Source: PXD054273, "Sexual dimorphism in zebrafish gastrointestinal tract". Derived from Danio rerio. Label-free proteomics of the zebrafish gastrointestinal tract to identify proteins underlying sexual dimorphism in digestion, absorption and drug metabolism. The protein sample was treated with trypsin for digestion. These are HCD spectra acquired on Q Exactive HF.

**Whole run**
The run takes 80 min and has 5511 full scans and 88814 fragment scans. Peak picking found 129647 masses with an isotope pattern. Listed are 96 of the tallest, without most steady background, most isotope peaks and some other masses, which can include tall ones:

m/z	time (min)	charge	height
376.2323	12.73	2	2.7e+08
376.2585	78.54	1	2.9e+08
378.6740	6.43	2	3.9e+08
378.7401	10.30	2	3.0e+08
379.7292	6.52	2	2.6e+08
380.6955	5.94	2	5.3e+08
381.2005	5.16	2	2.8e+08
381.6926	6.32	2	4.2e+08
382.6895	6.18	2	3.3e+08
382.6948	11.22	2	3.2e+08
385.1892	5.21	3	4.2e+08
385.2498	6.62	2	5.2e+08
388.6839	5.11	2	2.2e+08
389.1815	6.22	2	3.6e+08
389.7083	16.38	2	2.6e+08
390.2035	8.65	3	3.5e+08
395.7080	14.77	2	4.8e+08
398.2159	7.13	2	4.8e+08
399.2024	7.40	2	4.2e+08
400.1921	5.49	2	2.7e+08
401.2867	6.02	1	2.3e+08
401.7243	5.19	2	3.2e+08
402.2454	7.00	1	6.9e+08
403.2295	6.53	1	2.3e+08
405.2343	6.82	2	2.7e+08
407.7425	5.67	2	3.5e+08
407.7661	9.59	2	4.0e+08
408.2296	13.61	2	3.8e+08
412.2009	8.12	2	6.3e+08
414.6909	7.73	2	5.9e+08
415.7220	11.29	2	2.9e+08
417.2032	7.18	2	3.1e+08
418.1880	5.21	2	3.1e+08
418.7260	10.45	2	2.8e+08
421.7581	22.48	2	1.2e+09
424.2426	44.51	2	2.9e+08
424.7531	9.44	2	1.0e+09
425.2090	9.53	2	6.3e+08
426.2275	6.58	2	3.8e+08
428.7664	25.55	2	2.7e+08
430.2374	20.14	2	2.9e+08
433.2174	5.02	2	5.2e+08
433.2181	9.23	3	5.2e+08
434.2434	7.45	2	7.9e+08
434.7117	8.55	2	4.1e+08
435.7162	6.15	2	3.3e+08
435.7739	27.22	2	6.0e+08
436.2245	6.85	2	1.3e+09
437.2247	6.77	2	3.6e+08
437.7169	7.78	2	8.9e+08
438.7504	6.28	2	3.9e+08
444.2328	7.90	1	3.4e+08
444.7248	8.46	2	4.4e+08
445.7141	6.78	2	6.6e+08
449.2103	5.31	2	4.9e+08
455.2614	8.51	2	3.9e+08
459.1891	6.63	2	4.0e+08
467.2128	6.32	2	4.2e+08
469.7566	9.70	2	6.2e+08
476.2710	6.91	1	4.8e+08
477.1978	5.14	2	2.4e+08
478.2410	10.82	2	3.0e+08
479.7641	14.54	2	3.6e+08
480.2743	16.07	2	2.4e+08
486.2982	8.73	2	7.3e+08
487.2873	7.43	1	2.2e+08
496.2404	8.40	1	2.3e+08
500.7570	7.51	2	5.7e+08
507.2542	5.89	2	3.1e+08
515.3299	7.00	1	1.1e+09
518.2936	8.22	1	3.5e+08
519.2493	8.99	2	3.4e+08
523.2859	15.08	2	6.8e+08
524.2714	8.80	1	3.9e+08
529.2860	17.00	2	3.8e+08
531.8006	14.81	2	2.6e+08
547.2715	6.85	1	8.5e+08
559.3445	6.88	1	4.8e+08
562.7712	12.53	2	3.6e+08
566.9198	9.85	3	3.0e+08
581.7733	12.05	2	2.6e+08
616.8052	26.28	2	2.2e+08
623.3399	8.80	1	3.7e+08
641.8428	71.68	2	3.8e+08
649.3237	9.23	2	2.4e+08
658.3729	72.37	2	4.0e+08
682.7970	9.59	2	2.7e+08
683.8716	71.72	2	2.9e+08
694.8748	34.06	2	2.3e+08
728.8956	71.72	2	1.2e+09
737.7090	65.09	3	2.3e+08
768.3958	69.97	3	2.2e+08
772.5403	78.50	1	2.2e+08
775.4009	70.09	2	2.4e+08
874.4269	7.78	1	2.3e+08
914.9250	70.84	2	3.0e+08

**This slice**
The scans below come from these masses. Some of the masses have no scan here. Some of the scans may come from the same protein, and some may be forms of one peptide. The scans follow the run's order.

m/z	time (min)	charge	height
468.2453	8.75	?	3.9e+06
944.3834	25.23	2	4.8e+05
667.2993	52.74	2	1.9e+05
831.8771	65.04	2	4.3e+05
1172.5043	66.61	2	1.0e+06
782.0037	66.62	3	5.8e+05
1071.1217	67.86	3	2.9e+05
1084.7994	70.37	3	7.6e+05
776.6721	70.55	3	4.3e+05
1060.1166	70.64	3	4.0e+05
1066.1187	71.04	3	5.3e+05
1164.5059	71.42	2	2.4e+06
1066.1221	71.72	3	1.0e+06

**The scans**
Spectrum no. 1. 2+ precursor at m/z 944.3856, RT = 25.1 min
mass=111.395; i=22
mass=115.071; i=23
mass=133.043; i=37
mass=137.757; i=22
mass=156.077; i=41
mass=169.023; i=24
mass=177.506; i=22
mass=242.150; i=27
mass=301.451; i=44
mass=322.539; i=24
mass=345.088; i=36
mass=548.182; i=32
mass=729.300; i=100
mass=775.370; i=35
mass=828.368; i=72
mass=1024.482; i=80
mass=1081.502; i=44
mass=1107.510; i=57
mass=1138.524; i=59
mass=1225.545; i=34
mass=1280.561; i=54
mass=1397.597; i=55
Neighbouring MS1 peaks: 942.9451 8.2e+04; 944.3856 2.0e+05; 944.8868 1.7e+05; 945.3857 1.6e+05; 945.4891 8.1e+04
Proposed peptide: DSC[Carbamidomethyl]QGDSGGPVVC[Carbamidomethyl]NGELH
Probability: 99%
Alternatives: nothing close
Source protein: trypsin (prss59.1, F1R894)
Ion assignments: 729.300 -> y6, 1024.482 -> y9, 828.368 -> y7, 1138.524 -> y11, 1397.597 -> y14, 1081.502 -> y10, 156.077 -> y1, 133.043 -> imm C(cam), 345.088 -> b3-H2O, 1225.545 -> y12, 548.182 -> b5

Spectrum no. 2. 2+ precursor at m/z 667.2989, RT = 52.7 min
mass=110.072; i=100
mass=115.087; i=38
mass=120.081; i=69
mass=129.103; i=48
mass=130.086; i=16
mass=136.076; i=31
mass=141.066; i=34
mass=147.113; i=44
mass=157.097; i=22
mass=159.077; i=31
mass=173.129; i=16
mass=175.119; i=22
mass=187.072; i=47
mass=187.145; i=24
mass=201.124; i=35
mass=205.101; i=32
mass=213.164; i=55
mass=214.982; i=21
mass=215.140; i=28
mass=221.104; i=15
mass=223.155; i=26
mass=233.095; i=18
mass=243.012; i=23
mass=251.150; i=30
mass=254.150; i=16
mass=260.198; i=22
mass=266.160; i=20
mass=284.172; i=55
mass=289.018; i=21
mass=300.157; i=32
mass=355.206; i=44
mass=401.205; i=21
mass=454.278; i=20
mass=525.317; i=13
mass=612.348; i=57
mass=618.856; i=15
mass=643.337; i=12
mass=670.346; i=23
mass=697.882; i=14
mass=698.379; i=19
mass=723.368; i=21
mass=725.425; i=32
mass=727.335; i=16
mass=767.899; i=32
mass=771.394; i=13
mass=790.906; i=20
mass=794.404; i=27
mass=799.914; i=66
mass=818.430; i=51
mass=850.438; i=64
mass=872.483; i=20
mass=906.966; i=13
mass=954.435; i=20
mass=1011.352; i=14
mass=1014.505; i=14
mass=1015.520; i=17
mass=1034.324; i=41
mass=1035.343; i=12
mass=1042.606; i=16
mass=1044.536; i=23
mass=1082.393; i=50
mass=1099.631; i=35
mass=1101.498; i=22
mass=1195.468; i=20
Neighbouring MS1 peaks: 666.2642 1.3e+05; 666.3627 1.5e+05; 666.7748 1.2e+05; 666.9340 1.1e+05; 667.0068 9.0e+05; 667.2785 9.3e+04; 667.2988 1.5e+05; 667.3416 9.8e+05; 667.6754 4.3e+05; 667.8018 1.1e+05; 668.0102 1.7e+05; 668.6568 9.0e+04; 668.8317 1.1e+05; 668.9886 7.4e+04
Proposed peptide: TMFC[Carbamidomethyl]AGYLEGGK
Probability: 85%
Alternatives: nothing close
Source protein: trypsin (prss59.1, F1R894)
Ion assignments: 120.081 -> imm F, 129.103 -> y1-H2O, 147.113 -> y1, 205.101 -> a2, 136.076 -> imm Y, 794.404 -> y8, 1101.498 -> y10, 723.368 -> y7, 954.435 -> y9, 233.095 -> b2, 130.086 -> y1-NH3

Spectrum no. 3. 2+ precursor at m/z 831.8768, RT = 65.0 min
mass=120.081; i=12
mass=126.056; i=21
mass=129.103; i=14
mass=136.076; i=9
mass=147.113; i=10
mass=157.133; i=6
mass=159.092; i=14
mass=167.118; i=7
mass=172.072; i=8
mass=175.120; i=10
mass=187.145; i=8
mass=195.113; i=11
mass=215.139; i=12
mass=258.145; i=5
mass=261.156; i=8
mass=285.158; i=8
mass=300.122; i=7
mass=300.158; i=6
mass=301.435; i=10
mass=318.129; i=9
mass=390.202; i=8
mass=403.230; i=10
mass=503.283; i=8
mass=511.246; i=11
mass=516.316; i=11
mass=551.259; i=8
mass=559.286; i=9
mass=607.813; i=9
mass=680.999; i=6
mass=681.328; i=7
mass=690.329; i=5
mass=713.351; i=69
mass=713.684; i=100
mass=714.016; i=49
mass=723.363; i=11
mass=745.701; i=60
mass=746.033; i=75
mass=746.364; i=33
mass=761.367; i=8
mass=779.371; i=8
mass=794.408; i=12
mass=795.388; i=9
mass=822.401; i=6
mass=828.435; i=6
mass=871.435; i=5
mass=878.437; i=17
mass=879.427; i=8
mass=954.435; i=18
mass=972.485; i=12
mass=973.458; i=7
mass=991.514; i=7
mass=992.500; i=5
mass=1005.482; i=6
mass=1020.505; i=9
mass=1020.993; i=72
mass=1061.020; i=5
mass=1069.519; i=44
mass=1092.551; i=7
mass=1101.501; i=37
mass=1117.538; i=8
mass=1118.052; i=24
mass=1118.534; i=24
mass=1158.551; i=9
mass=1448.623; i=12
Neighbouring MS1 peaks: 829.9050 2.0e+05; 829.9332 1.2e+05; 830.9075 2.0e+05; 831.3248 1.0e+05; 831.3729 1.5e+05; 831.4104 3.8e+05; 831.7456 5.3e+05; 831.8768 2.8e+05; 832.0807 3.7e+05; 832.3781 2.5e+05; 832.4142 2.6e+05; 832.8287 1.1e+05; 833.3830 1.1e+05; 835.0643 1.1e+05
Relative to scan 2, the neutral mass is about 329.16 Da heavier. The peaks in common include that scan's y1, y7, y8, y9 and y10.
Proposed peptide: ITDTMFC[Carbamidomethyl]AGYLEGGK
Probability: 99%
Alternatives: nothing close
Source protein: trypsin (prss59.1, F1R894)
Ion assignments: 1101.501 -> y10, 954.435 -> y9, 129.103 -> y1-H2O, 794.408 -> y8, 120.081 -> imm F, 1448.623 -> y13, 215.139 -> b2, 723.363 -> y7, 147.113 -> y1, 136.076 -> imm Y, 187.145 -> a2, 390.202 -> y4, 503.283 -> y5, 551.259 -> y10++, 261.156 -> y3

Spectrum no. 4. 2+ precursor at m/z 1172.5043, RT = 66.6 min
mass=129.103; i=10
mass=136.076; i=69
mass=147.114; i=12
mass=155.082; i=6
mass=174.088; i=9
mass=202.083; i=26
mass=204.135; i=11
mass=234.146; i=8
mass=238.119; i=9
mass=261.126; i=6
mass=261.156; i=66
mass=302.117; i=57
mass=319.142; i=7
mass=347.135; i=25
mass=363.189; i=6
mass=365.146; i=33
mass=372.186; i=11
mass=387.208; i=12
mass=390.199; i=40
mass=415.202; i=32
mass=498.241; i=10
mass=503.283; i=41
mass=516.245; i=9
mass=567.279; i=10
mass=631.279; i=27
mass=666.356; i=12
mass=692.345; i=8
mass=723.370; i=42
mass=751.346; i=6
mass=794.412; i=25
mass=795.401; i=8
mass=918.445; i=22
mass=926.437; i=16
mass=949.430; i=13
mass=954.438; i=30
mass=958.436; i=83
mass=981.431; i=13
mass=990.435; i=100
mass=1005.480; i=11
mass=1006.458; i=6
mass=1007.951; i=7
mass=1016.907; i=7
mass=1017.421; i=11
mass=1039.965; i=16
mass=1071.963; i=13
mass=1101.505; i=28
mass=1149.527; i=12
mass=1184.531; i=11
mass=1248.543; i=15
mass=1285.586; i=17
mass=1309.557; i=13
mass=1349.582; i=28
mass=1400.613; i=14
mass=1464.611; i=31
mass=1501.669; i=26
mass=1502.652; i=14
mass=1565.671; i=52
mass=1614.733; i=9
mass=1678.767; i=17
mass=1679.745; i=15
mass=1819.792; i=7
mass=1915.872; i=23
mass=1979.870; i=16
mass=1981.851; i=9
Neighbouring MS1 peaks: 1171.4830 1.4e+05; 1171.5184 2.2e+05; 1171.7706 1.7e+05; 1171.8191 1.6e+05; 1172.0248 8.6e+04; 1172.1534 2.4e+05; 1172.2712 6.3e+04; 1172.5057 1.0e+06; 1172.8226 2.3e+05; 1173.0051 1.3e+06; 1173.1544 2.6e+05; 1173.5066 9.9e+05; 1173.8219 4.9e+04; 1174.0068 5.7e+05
Relative to scan 3, this peptide measures about 681.25 Da heavier. Shared peaks include that scan's y1, y3, y4, y5, y7, y8, y9 and y10.
Proposed peptide: NSYPGM[Oxidation]ITDTM[Oxidation]FC[Carbamidomethyl]AGYLEGGK
Probability: 99%
Alternatives: nothing close
Source protein: trypsin (prss59.1, F1R894)
Ion assignments: 990.435 -> y18++, 958.436 -> y18-CH4SO++, 136.076 -> imm Y, 261.156 -> y3, 302.117 -> int(PGM[Oxidation]), 1565.671 -> y14, 723.370 -> y7, 503.283 -> y5, 390.199 -> y4, 365.146 -> b3, 415.202 -> int(PGM[Oxidation]I), 1464.611 -> y13, 954.438 -> y9, 1101.505 -> y10, 1349.582 -> y12, 631.279 -> int(PGM[Oxidation]ITD), 202.083 -> b2, 1501.669 -> y14-CH4SO, 347.135 -> b3-H2O, 794.412 -> y8, 1915.872 -> y18-CH4SO, 1285.586 -> y12-CH4SO, 1678.767 -> y15, 1039.965 -> y19-CH4SO++, 1979.870 -> y18, 1248.543 -> y11, 1400.613 -> y13-CH4SO, 981.431 -> y18-H2O++, 1071.963 -> y19++, 666.356 -> y6, 147.114 -> y1, 204.135 -> y2, 372.186 -> y4-H2O, 129.103 -> y1-H2O, 174.088 -> a2, 155.082 -> int(PG), 261.126 -> int(YP)

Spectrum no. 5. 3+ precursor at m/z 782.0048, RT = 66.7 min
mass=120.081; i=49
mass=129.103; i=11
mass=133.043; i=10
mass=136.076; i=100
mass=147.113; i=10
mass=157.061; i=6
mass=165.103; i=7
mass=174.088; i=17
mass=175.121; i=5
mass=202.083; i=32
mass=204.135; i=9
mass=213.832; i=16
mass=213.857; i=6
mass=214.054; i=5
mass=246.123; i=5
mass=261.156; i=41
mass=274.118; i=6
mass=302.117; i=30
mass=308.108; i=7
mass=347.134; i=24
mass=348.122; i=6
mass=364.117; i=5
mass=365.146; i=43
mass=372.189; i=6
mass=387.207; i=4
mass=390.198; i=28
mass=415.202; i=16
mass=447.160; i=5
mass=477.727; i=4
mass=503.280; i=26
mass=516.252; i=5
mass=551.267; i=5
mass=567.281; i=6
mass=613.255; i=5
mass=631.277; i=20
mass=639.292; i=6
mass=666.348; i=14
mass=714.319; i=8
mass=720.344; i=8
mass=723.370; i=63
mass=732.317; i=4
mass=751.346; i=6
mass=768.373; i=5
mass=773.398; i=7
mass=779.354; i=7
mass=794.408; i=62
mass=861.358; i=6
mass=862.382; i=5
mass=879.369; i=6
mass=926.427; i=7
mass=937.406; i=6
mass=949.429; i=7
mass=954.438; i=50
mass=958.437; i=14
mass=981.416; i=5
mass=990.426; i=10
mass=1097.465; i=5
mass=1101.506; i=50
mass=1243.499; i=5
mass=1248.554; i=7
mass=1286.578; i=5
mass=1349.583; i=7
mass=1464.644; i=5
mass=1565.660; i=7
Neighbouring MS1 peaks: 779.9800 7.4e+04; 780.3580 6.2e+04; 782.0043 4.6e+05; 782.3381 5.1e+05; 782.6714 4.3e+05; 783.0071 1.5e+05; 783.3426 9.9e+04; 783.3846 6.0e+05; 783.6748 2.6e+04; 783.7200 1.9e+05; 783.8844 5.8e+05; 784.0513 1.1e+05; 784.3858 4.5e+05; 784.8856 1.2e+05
The same neutral mass as scan 4, at another charge and at about the same time. The peaks in common include that scan's y7, y8, y9, y10, y11, y12, y14 and y18++.
Proposed peptide: NSYPGM[Oxidation]ITDTM[Oxidation]FC[Carbamidomethyl]AGYLEGGK
Probability: 98%
Alternatives: nothing close
Source protein: trypsin (prss59.1, F1R894)
Ion assignments: 136.076 -> imm Y, 723.370 -> y7, 794.408 -> y8, 1101.506 -> y10, 954.438 -> y9, 120.081 -> imm F, 365.146 -> b3, 261.156 -> y3, 202.083 -> b2, 302.117 -> int(PGM[Oxidation]), 390.198 -> y4, 503.280 -> y5, 347.134 -> b3-H2O, 631.277 -> int(PGM[Oxidation]ITD), 174.088 -> a2, 415.202 -> int(PGM[Oxidation]I), 666.348 -> y6, 958.437 -> y18-CH4SO++, 129.103 -> y1-H2O, 990.426 -> y18++, 147.113 -> y1, 133.043 -> imm C(cam), 204.135 -> y2, 1248.554 -> y11, 1349.583 -> y12, 308.108 -> int(FC[Carbamidomethyl]), 1565.660 -> y14, 937.406 -> y9-NH3, 348.122 -> b3-NH3, 372.189 -> y4-H2O, 516.252 -> int(PGM[Oxidation]IT), 862.382 -> b8-H2O, 364.117 -> int(DTM[Oxidation]), 1243.499 -> b11, 477.727 -> y9++

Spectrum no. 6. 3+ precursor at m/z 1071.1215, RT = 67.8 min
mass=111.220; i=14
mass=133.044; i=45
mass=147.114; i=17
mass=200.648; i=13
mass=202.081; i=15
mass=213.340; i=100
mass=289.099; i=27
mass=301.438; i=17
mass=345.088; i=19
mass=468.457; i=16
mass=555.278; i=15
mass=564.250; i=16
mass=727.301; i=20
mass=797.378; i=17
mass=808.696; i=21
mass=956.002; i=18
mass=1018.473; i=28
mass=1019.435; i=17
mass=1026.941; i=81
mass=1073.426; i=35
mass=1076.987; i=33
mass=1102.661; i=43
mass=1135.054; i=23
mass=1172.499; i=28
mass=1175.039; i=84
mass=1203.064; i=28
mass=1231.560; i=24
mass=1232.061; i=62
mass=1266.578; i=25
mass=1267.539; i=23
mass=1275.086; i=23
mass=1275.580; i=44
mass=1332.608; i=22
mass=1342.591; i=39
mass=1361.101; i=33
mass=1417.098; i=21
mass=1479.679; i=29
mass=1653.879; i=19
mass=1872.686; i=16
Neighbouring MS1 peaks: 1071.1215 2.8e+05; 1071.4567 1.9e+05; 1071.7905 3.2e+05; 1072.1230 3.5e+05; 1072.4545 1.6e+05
Proposed peptide: DSC[Carbamidomethyl]QGDSGGPVVC[Carbamidomethyl]NGELHGIVSW[Oxidation]GYGC[Carbamidomethyl]AEK
Probability: 40%
Alternatives: nothing close
Source protein: trypsin (prss59.1, F1R894), if the peptide is right
Ion assignments: 1026.941 -> y18++, 1232.061 -> y23++ isotope, 133.044 -> imm C(cam), 1275.580 -> y24++ isotope, 1342.591 -> y12, 1073.426 -> y9, 1361.101 -> y26++, 1479.679 -> y13, 1203.064 -> y22++, 1172.499 -> y10, 1266.578 -> y24-NH3++, 1231.560 -> y23++, 1275.086 -> y24++, 1332.608 -> y25++, 727.301 -> y6, 345.088 -> b3-H2O, 147.114 -> y1, 564.250 -> y5, 202.081 -> int(SGG)

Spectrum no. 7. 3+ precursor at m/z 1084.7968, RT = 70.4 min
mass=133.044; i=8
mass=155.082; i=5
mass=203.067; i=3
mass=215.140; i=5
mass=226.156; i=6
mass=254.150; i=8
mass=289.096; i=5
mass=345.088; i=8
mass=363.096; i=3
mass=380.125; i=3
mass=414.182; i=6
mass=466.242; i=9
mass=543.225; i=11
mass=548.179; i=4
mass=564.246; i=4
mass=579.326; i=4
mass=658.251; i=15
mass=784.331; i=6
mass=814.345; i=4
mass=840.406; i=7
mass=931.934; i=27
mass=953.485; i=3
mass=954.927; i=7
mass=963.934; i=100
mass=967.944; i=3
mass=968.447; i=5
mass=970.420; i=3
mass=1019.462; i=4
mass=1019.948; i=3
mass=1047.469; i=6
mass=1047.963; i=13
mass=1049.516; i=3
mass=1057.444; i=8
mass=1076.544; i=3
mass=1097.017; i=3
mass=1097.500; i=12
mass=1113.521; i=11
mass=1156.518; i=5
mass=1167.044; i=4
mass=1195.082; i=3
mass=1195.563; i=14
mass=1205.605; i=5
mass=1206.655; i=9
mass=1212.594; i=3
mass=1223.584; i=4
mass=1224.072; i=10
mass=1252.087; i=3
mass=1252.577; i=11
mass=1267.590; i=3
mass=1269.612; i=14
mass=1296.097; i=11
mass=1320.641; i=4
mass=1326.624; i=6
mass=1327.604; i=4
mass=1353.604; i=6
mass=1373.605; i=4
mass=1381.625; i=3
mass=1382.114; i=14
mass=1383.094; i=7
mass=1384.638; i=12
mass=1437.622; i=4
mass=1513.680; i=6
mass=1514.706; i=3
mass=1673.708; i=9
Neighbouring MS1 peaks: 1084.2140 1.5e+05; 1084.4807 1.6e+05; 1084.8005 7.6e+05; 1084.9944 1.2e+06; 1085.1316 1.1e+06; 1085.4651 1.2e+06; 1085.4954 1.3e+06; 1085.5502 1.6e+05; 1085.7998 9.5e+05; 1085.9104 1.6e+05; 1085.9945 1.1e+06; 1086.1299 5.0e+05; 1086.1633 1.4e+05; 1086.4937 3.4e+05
Proposed peptide: DSC[Carbamidomethyl]QGDSGGPVVC[Carbamidomethyl]NGELH[Carbamidomethyl]GIVSWGYGC[Carbamidomethyl]AEK
Probability: 50%
Alternatives: DSC[Carbamidomethyl]QGDSGGPVVC[Carbamidomethyl]NGE[Carbamidomethyl]LHGIVSWGYGC[Carbamidomethyl]AEK (confidence 20%)
The doubt is over which residue is modified.
Source protein: trypsin (prss59.1, F1R894), if the peptide is right
Ion assignments under the best match: 1269.612 -> y11, 1047.963 -> y18++ isotope, 1252.577 -> y11-NH3, 345.088 -> b3-H2O, 133.044 -> imm C(cam), 1057.444 -> y9, 1047.469 -> y18++, 1326.624 -> y12, 784.331 -> y7, 1156.518 -> y10, 564.246 -> y5, 548.179 -> b5, 1373.605 -> b26++, 1223.584 -> y22++, 1097.017 -> y19++, 363.096 -> b3, 1195.082 -> y21++, 1252.087 -> y23++, 203.067 -> b2, 970.420 -> y8, 1381.625 -> y26++

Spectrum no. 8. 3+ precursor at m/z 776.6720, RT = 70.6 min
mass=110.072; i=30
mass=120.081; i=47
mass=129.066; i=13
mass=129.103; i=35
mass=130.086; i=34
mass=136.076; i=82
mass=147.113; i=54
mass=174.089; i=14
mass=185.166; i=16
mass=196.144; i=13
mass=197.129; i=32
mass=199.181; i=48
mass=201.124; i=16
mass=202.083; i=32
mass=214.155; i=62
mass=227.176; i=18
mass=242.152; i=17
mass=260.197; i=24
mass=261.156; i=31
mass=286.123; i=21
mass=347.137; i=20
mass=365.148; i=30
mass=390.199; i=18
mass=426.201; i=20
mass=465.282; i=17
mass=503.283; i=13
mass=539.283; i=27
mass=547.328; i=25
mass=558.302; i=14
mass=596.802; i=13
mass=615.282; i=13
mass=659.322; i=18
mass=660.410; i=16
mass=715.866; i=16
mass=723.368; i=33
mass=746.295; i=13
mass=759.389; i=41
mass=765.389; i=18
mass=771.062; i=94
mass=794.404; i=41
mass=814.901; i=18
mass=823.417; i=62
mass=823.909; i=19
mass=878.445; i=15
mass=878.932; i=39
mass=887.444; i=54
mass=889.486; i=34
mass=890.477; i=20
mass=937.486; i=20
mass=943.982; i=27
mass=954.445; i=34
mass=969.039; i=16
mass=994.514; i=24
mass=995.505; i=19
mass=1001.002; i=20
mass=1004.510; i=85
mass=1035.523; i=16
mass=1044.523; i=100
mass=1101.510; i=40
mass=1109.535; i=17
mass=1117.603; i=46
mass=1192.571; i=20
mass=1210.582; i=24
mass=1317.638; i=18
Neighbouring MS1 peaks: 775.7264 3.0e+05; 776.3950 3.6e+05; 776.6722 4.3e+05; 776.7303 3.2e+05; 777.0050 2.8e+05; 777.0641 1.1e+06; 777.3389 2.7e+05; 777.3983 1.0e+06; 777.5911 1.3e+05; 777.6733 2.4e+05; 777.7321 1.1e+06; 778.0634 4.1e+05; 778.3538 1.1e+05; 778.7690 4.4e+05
Against scan 5, the neutral mass is about 16.00 Da lighter. Recurring here: that scan's y1, y3, y4, y5, y7, y8, y9 and y10.
Proposed peptide: NSYPGMITDTM[Oxidation]FC[Carbamidomethyl]AGYLEGGK
Probability: 55%
Alternatives: NSYPGM[Oxidation]ITDTMFC[Carbamidomethyl]AGYLEGGK (confidence 45%)
The doubt is over which residue is modified.
Source protein: trypsin (prss59.1, F1R894)
Ion assignments under the best match: 136.076 -> imm Y, 147.113 -> y1, 120.081 -> imm F, 794.404 -> y8, 1101.510 -> y10, 129.103 -> y1-H2O, 954.445 -> y9, 130.086 -> y1-NH3, 723.368 -> y7, 202.083 -> b2, 261.156 -> y3, 365.148 -> b3, 286.123 -> int(PGM), 347.137 -> b3-H2O, 390.199 -> y4, 174.089 -> a2, 615.282 -> int(PGMITD), 503.283 -> y5

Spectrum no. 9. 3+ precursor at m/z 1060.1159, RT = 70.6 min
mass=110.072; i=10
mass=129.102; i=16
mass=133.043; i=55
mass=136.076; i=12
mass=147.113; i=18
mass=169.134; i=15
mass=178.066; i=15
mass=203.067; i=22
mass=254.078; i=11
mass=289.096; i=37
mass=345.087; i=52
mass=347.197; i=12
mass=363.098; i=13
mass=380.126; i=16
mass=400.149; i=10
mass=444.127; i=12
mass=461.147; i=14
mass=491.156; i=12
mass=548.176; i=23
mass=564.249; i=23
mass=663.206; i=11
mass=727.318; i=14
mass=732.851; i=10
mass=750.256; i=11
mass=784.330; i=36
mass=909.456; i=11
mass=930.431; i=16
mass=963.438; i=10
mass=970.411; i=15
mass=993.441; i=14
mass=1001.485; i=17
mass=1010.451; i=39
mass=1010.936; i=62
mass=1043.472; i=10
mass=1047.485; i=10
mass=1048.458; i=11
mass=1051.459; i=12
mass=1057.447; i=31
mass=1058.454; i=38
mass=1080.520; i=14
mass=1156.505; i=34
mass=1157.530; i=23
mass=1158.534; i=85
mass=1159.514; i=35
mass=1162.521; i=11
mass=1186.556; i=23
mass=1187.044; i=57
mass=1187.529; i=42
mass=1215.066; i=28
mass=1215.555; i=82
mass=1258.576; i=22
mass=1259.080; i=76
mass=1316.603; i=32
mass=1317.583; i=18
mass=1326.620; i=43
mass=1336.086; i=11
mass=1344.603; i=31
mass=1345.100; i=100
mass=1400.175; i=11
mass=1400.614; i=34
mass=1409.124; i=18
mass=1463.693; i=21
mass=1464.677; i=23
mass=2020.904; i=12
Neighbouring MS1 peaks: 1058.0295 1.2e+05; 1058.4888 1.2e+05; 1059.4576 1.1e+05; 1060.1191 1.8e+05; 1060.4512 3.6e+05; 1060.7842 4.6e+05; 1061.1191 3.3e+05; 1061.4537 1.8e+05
Proposed peptide: DSC[Carbamidomethyl]QGDSGGPVVC[Carbamidomethyl]N[Ammonia-loss]GELHGIVSWGYGC[Carbamidomethyl]AEK
Probability: 70%
Alternatives: nothing close
Source protein: trypsin (prss59.1, F1R894), if the peptide is right
Ion assignments: 133.043 -> imm C(cam), 345.087 -> b3-H2O, 1326.620 -> y12, 1010.451 -> y18++, 1058.454 -> y9 isotope, 289.096 -> int(GC[Carbamidomethyl]A), 784.330 -> y7, 1156.505 -> y10, 1344.603 -> y26++, 1057.447 -> y9, 1215.066 -> y23++, 564.249 -> y5, 1186.556 -> y22++, 548.176 -> b5, 203.067 -> b2, 1258.576 -> y24++, 1463.693 -> y13, 147.113 -> y1, 129.102 -> y1-H2O, 930.431 -> y17++, 970.411 -> y8, 727.318 -> y6, 461.147 -> int(C[Carbamidomethyl]QGD), 363.098 -> b3, 491.156 -> b4, 136.076 -> imm Y, 1051.459 -> y19-NH3++, 347.197 -> y3, 663.206 -> b6, 1336.086 -> y26-NH3++, 110.072 -> imm H

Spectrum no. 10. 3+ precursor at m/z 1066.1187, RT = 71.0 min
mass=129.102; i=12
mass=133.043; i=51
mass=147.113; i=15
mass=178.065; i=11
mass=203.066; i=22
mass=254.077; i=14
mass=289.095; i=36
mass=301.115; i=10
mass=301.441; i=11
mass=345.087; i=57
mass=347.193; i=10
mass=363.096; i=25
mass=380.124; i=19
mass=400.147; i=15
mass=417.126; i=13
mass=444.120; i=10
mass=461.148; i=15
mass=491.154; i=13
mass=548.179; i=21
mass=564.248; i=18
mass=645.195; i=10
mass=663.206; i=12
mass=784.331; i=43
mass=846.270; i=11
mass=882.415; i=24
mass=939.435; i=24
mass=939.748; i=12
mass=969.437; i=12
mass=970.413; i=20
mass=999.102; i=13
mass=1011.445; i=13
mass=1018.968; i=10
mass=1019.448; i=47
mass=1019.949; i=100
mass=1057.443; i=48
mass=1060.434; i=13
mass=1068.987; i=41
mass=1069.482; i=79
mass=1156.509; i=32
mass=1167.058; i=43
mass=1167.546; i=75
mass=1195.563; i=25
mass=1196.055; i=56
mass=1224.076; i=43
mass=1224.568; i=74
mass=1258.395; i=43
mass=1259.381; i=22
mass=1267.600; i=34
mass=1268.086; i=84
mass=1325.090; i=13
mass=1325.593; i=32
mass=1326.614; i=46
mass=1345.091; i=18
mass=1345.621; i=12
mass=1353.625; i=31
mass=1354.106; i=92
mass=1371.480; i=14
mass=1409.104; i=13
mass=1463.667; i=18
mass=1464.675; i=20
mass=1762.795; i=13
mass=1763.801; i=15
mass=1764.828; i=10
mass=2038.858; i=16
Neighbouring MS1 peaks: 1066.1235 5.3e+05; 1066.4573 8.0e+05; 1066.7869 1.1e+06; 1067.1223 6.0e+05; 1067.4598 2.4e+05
Proposed peptide: DSC[Carbamidomethyl]QGDSGGPVVC[Carbamidomethyl]N[Deamidated]GELHGIVSWGYGC[Carbamidomethyl]AEK
Probability: 35%
Alternatives: nothing close
Source protein: trypsin (prss59.1, F1R894), if the peptide is right
Ion assignments: 1019.949 -> y18++ isotope, 1069.482 -> y19++ isotope, 1224.568 -> y23++ isotope, 345.087 -> b3-H2O, 1196.055 -> y22++ isotope, 133.043 -> imm C(cam), 1057.443 -> y9, 1019.448 -> y18++, 1326.614 -> y12, 784.331 -> y7, 1224.076 -> y23++, 1167.058 -> y21++, 1068.987 -> y19++, 289.095 -> int(C[Carbamidomethyl]Q), 1267.600 -> y24++, 1325.593 -> y25++ isotope, 1156.509 -> y10, 1353.625 -> y26++, 1195.563 -> y22++, 363.096 -> b3, 939.435 -> y17++, 203.066 -> b2, 548.179 -> b5, 970.413 -> y8, 1464.675 -> y13 isotope, 1345.091 -> y26-NH3++, 1463.667 -> y13, 564.248 -> y5, 1763.801 -> y16 isotope, 147.113 -> y1, 461.148 -> int(C[Carbamidomethyl]QGD), 1409.104 -> y27-NH3++, 491.154 -> b4, 1762.795 -> y16, 1325.090 -> y25++, 1060.434 -> p-NH3+++, 663.206 -> b6, 129.102 -> y1-H2O, 846.270 -> b9-H2O, 301.115 -> int(QGD), 645.195 -> b6-H2O, 347.193 -> y3

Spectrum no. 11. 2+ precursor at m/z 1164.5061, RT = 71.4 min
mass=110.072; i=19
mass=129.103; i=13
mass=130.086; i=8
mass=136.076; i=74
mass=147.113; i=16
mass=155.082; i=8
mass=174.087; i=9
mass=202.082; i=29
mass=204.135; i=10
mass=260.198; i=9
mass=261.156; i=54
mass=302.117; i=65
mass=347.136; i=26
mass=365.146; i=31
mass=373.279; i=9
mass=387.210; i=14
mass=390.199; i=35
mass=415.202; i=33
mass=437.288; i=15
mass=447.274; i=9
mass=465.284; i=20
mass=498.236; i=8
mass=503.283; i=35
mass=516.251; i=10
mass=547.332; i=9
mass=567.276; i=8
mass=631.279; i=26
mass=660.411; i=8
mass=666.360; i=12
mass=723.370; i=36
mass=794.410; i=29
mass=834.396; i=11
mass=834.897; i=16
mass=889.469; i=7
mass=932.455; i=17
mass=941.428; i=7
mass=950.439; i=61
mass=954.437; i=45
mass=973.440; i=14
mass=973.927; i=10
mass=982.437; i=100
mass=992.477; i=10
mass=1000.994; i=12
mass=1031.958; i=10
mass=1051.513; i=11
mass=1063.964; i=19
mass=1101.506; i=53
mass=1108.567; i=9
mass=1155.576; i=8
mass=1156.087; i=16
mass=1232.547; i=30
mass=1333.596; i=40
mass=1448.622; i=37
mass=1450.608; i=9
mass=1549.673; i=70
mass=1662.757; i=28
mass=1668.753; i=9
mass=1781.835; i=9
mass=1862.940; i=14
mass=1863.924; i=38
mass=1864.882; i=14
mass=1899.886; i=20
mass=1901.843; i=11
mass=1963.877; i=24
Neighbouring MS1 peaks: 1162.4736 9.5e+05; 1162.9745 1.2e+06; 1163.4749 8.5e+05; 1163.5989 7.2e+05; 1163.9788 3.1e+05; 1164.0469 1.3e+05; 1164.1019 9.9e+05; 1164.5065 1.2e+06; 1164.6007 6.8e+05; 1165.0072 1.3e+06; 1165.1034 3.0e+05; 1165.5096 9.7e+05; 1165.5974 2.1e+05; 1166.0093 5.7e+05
Compared with scan 5, this peptide measures about 15.99 Da lighter. The peaks in common include scan 5's y2, y3, y4, y5, y7, y8, y9 and y10. Moved by the same mass, divided by the ion's charge: that scan's y11 to 1232.547, y12 to 1333.596, y14 to 1549.673, y18++ to 982.437.
Proposed peptide: NSYPGM[Oxidation]ITDTMFC[Carbamidomethyl]AGYLEGGK
Probability: 98%
Alternatives: nothing close
Source protein: trypsin (prss59.1, F1R894)
Ion assignments: 982.437 -> y18++, 136.076 -> imm Y, 1549.673 -> y14, 302.117 -> int(PGM[Oxidation]), 950.439 -> y18-CH4SO++, 261.156 -> y3, 1101.506 -> y10, 954.437 -> y9, 1333.596 -> y12, 1448.622 -> y13, 723.370 -> y7, 503.283 -> y5, 390.199 -> y4, 415.202 -> int(PGM[Oxidation]I), 365.146 -> b3, 1232.547 -> y11, 202.082 -> b2, 794.410 -> y8, 1662.757 -> y15, 631.279 -> int(PGM[Oxidation]ITD), 347.136 -> b3-H2O, 1963.877 -> y18, 1063.964 -> y19++, 147.113 -> y1, 973.440 -> y18-H2O++, 129.103 -> y1-H2O, 973.927 -> y18-NH3++, 516.251 -> int(PGM[Oxidation]IT), 204.135 -> y2, 174.087 -> a2, 155.082 -> int(PG), 130.086 -> y1-NH3

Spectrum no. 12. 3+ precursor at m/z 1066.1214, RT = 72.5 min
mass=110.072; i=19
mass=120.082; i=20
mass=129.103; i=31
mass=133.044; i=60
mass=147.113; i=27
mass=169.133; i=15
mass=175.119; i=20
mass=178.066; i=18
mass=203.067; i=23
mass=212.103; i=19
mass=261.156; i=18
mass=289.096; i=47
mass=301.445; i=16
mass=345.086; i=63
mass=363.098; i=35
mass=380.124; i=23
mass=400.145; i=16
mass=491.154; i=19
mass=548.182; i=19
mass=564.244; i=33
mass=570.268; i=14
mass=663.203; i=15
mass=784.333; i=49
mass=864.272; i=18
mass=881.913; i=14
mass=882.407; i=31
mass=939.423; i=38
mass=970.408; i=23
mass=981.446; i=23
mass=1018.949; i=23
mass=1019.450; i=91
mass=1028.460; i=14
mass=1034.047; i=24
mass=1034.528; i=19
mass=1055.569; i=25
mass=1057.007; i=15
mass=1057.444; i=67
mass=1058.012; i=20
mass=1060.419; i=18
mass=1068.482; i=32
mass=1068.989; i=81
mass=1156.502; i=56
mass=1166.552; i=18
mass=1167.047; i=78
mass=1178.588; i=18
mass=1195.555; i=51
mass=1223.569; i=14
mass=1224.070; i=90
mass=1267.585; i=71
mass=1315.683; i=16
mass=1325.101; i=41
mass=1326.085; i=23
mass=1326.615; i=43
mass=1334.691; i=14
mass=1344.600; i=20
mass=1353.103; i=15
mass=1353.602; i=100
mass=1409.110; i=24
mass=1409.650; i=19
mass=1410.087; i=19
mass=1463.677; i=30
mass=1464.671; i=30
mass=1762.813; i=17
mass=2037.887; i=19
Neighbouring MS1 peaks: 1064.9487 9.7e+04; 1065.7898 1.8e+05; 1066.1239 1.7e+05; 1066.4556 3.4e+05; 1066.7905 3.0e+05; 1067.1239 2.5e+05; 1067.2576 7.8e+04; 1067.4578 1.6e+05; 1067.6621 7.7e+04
Proposed peptide: DSC[Carbamidomethyl]QGDSGGPVVC[Carbamidomethyl]N[Deamidated]GELHGIVSWGYGC[Carbamidomethyl]AEK
Probability: 95%
Alternatives: nothing close
Source protein: trypsin (prss59.1, F1R894)
Ion assignments: 1353.602 -> y26++, 1019.450 -> y18++, 1224.070 -> y23++, 1068.989 -> y19++, 1167.047 -> y21++, 1267.585 -> y24++, 1057.444 -> y9, 345.086 -> b3-H2O, 133.044 -> imm C(cam), 1156.502 -> y10, 1195.555 -> y22++, 784.333 -> y7, 289.096 -> int(C[Carbamidomethyl]Q), 1326.615 -> y12, 1325.101 -> y25++, 939.423 -> y17++, 363.098 -> b3, 564.244 -> y5, 129.103 -> y1-H2O, 1464.671 -> y13 isotope, 1463.677 -> y13, 147.113 -> y1, 1409.110 -> y27-NH3++, 970.408 -> y8, 203.067 -> b2, 1344.600 -> y26-H2O++, 212.103 -> int(GGP), 491.154 -> b4, 2037.887 -> y18, 548.182 -> b5, 110.072 -> imm H, 864.272 -> b9, 1060.419 -> b11, 1762.813 -> y16, 663.203 -> b6, 881.913 -> y16++

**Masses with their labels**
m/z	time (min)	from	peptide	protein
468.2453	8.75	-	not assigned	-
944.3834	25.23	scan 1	DSC[Carbamidomethyl]QGDSGGPVVC[Carbamidomethyl]NGELH	prss59.1
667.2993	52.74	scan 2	TMFC[Carbamidomethyl]AGYLEGGK	prss59.1
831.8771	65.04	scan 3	ITDTMFC[Carbamidomethyl]AGYLEGGK	prss59.1
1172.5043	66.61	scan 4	NSYPGM[Oxidation]ITDTM[Oxidation]FC[Carbamidomethyl]AGYLEGGK	prss59.1
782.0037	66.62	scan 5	NSYPGM[Oxidation]ITDTM[Oxidation]FC[Carbamidomethyl]AGYLEGGK	prss59.1
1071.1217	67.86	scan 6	DSC[Carbamidomethyl]QGDSGGPVVC[Carbamidomethyl]NGELHGIVSW[Oxidation]GYGC[Carbamidomethyl]AEK (only a guess)	prss59.1, if the peptide is right
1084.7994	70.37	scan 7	DSC[Carbamidomethyl]QGDSGGPVVC[Carbamidomethyl]NGELH[Carbamidomethyl]GIVSWGYGC[Carbamidomethyl]AEK (uncertain)	prss59.1, if the peptide is right
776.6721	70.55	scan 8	NSYPGMITDTM[Oxidation]FC[Carbamidomethyl]AGYLEGGK (site uncertain)	prss59.1
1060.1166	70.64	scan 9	DSC[Carbamidomethyl]QGDSGGPVVC[Carbamidomethyl]N[Ammonia-loss]GELHGIVSWGYGC[Carbamidomethyl]AEK (uncertain)	prss59.1, if the peptide is right
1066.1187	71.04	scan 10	DSC[Carbamidomethyl]QGDSGGPVVC[Carbamidomethyl]N[Deamidated]GELHGIVSWGYGC[Carbamidomethyl]AEK (only a guess)	prss59.1, if the peptide is right
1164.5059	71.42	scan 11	NSYPGM[Oxidation]ITDTMFC[Carbamidomethyl]AGYLEGGK	prss59.1
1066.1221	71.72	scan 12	DSC[Carbamidomethyl]QGDSGGPVVC[Carbamidomethyl]N[Deamidated]GELHGIVSWGYGC[Carbamidomethyl]AEK	prss59.1

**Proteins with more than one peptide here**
- Scans 1, 2, 3, 4, 5, 8, 11 and 12: 5 peptides of trypsin (prss59.1, F1R894). These scans cover residues 169-219 of its 242 residues. Scans 6, 7, 9 and 10 may belong here too.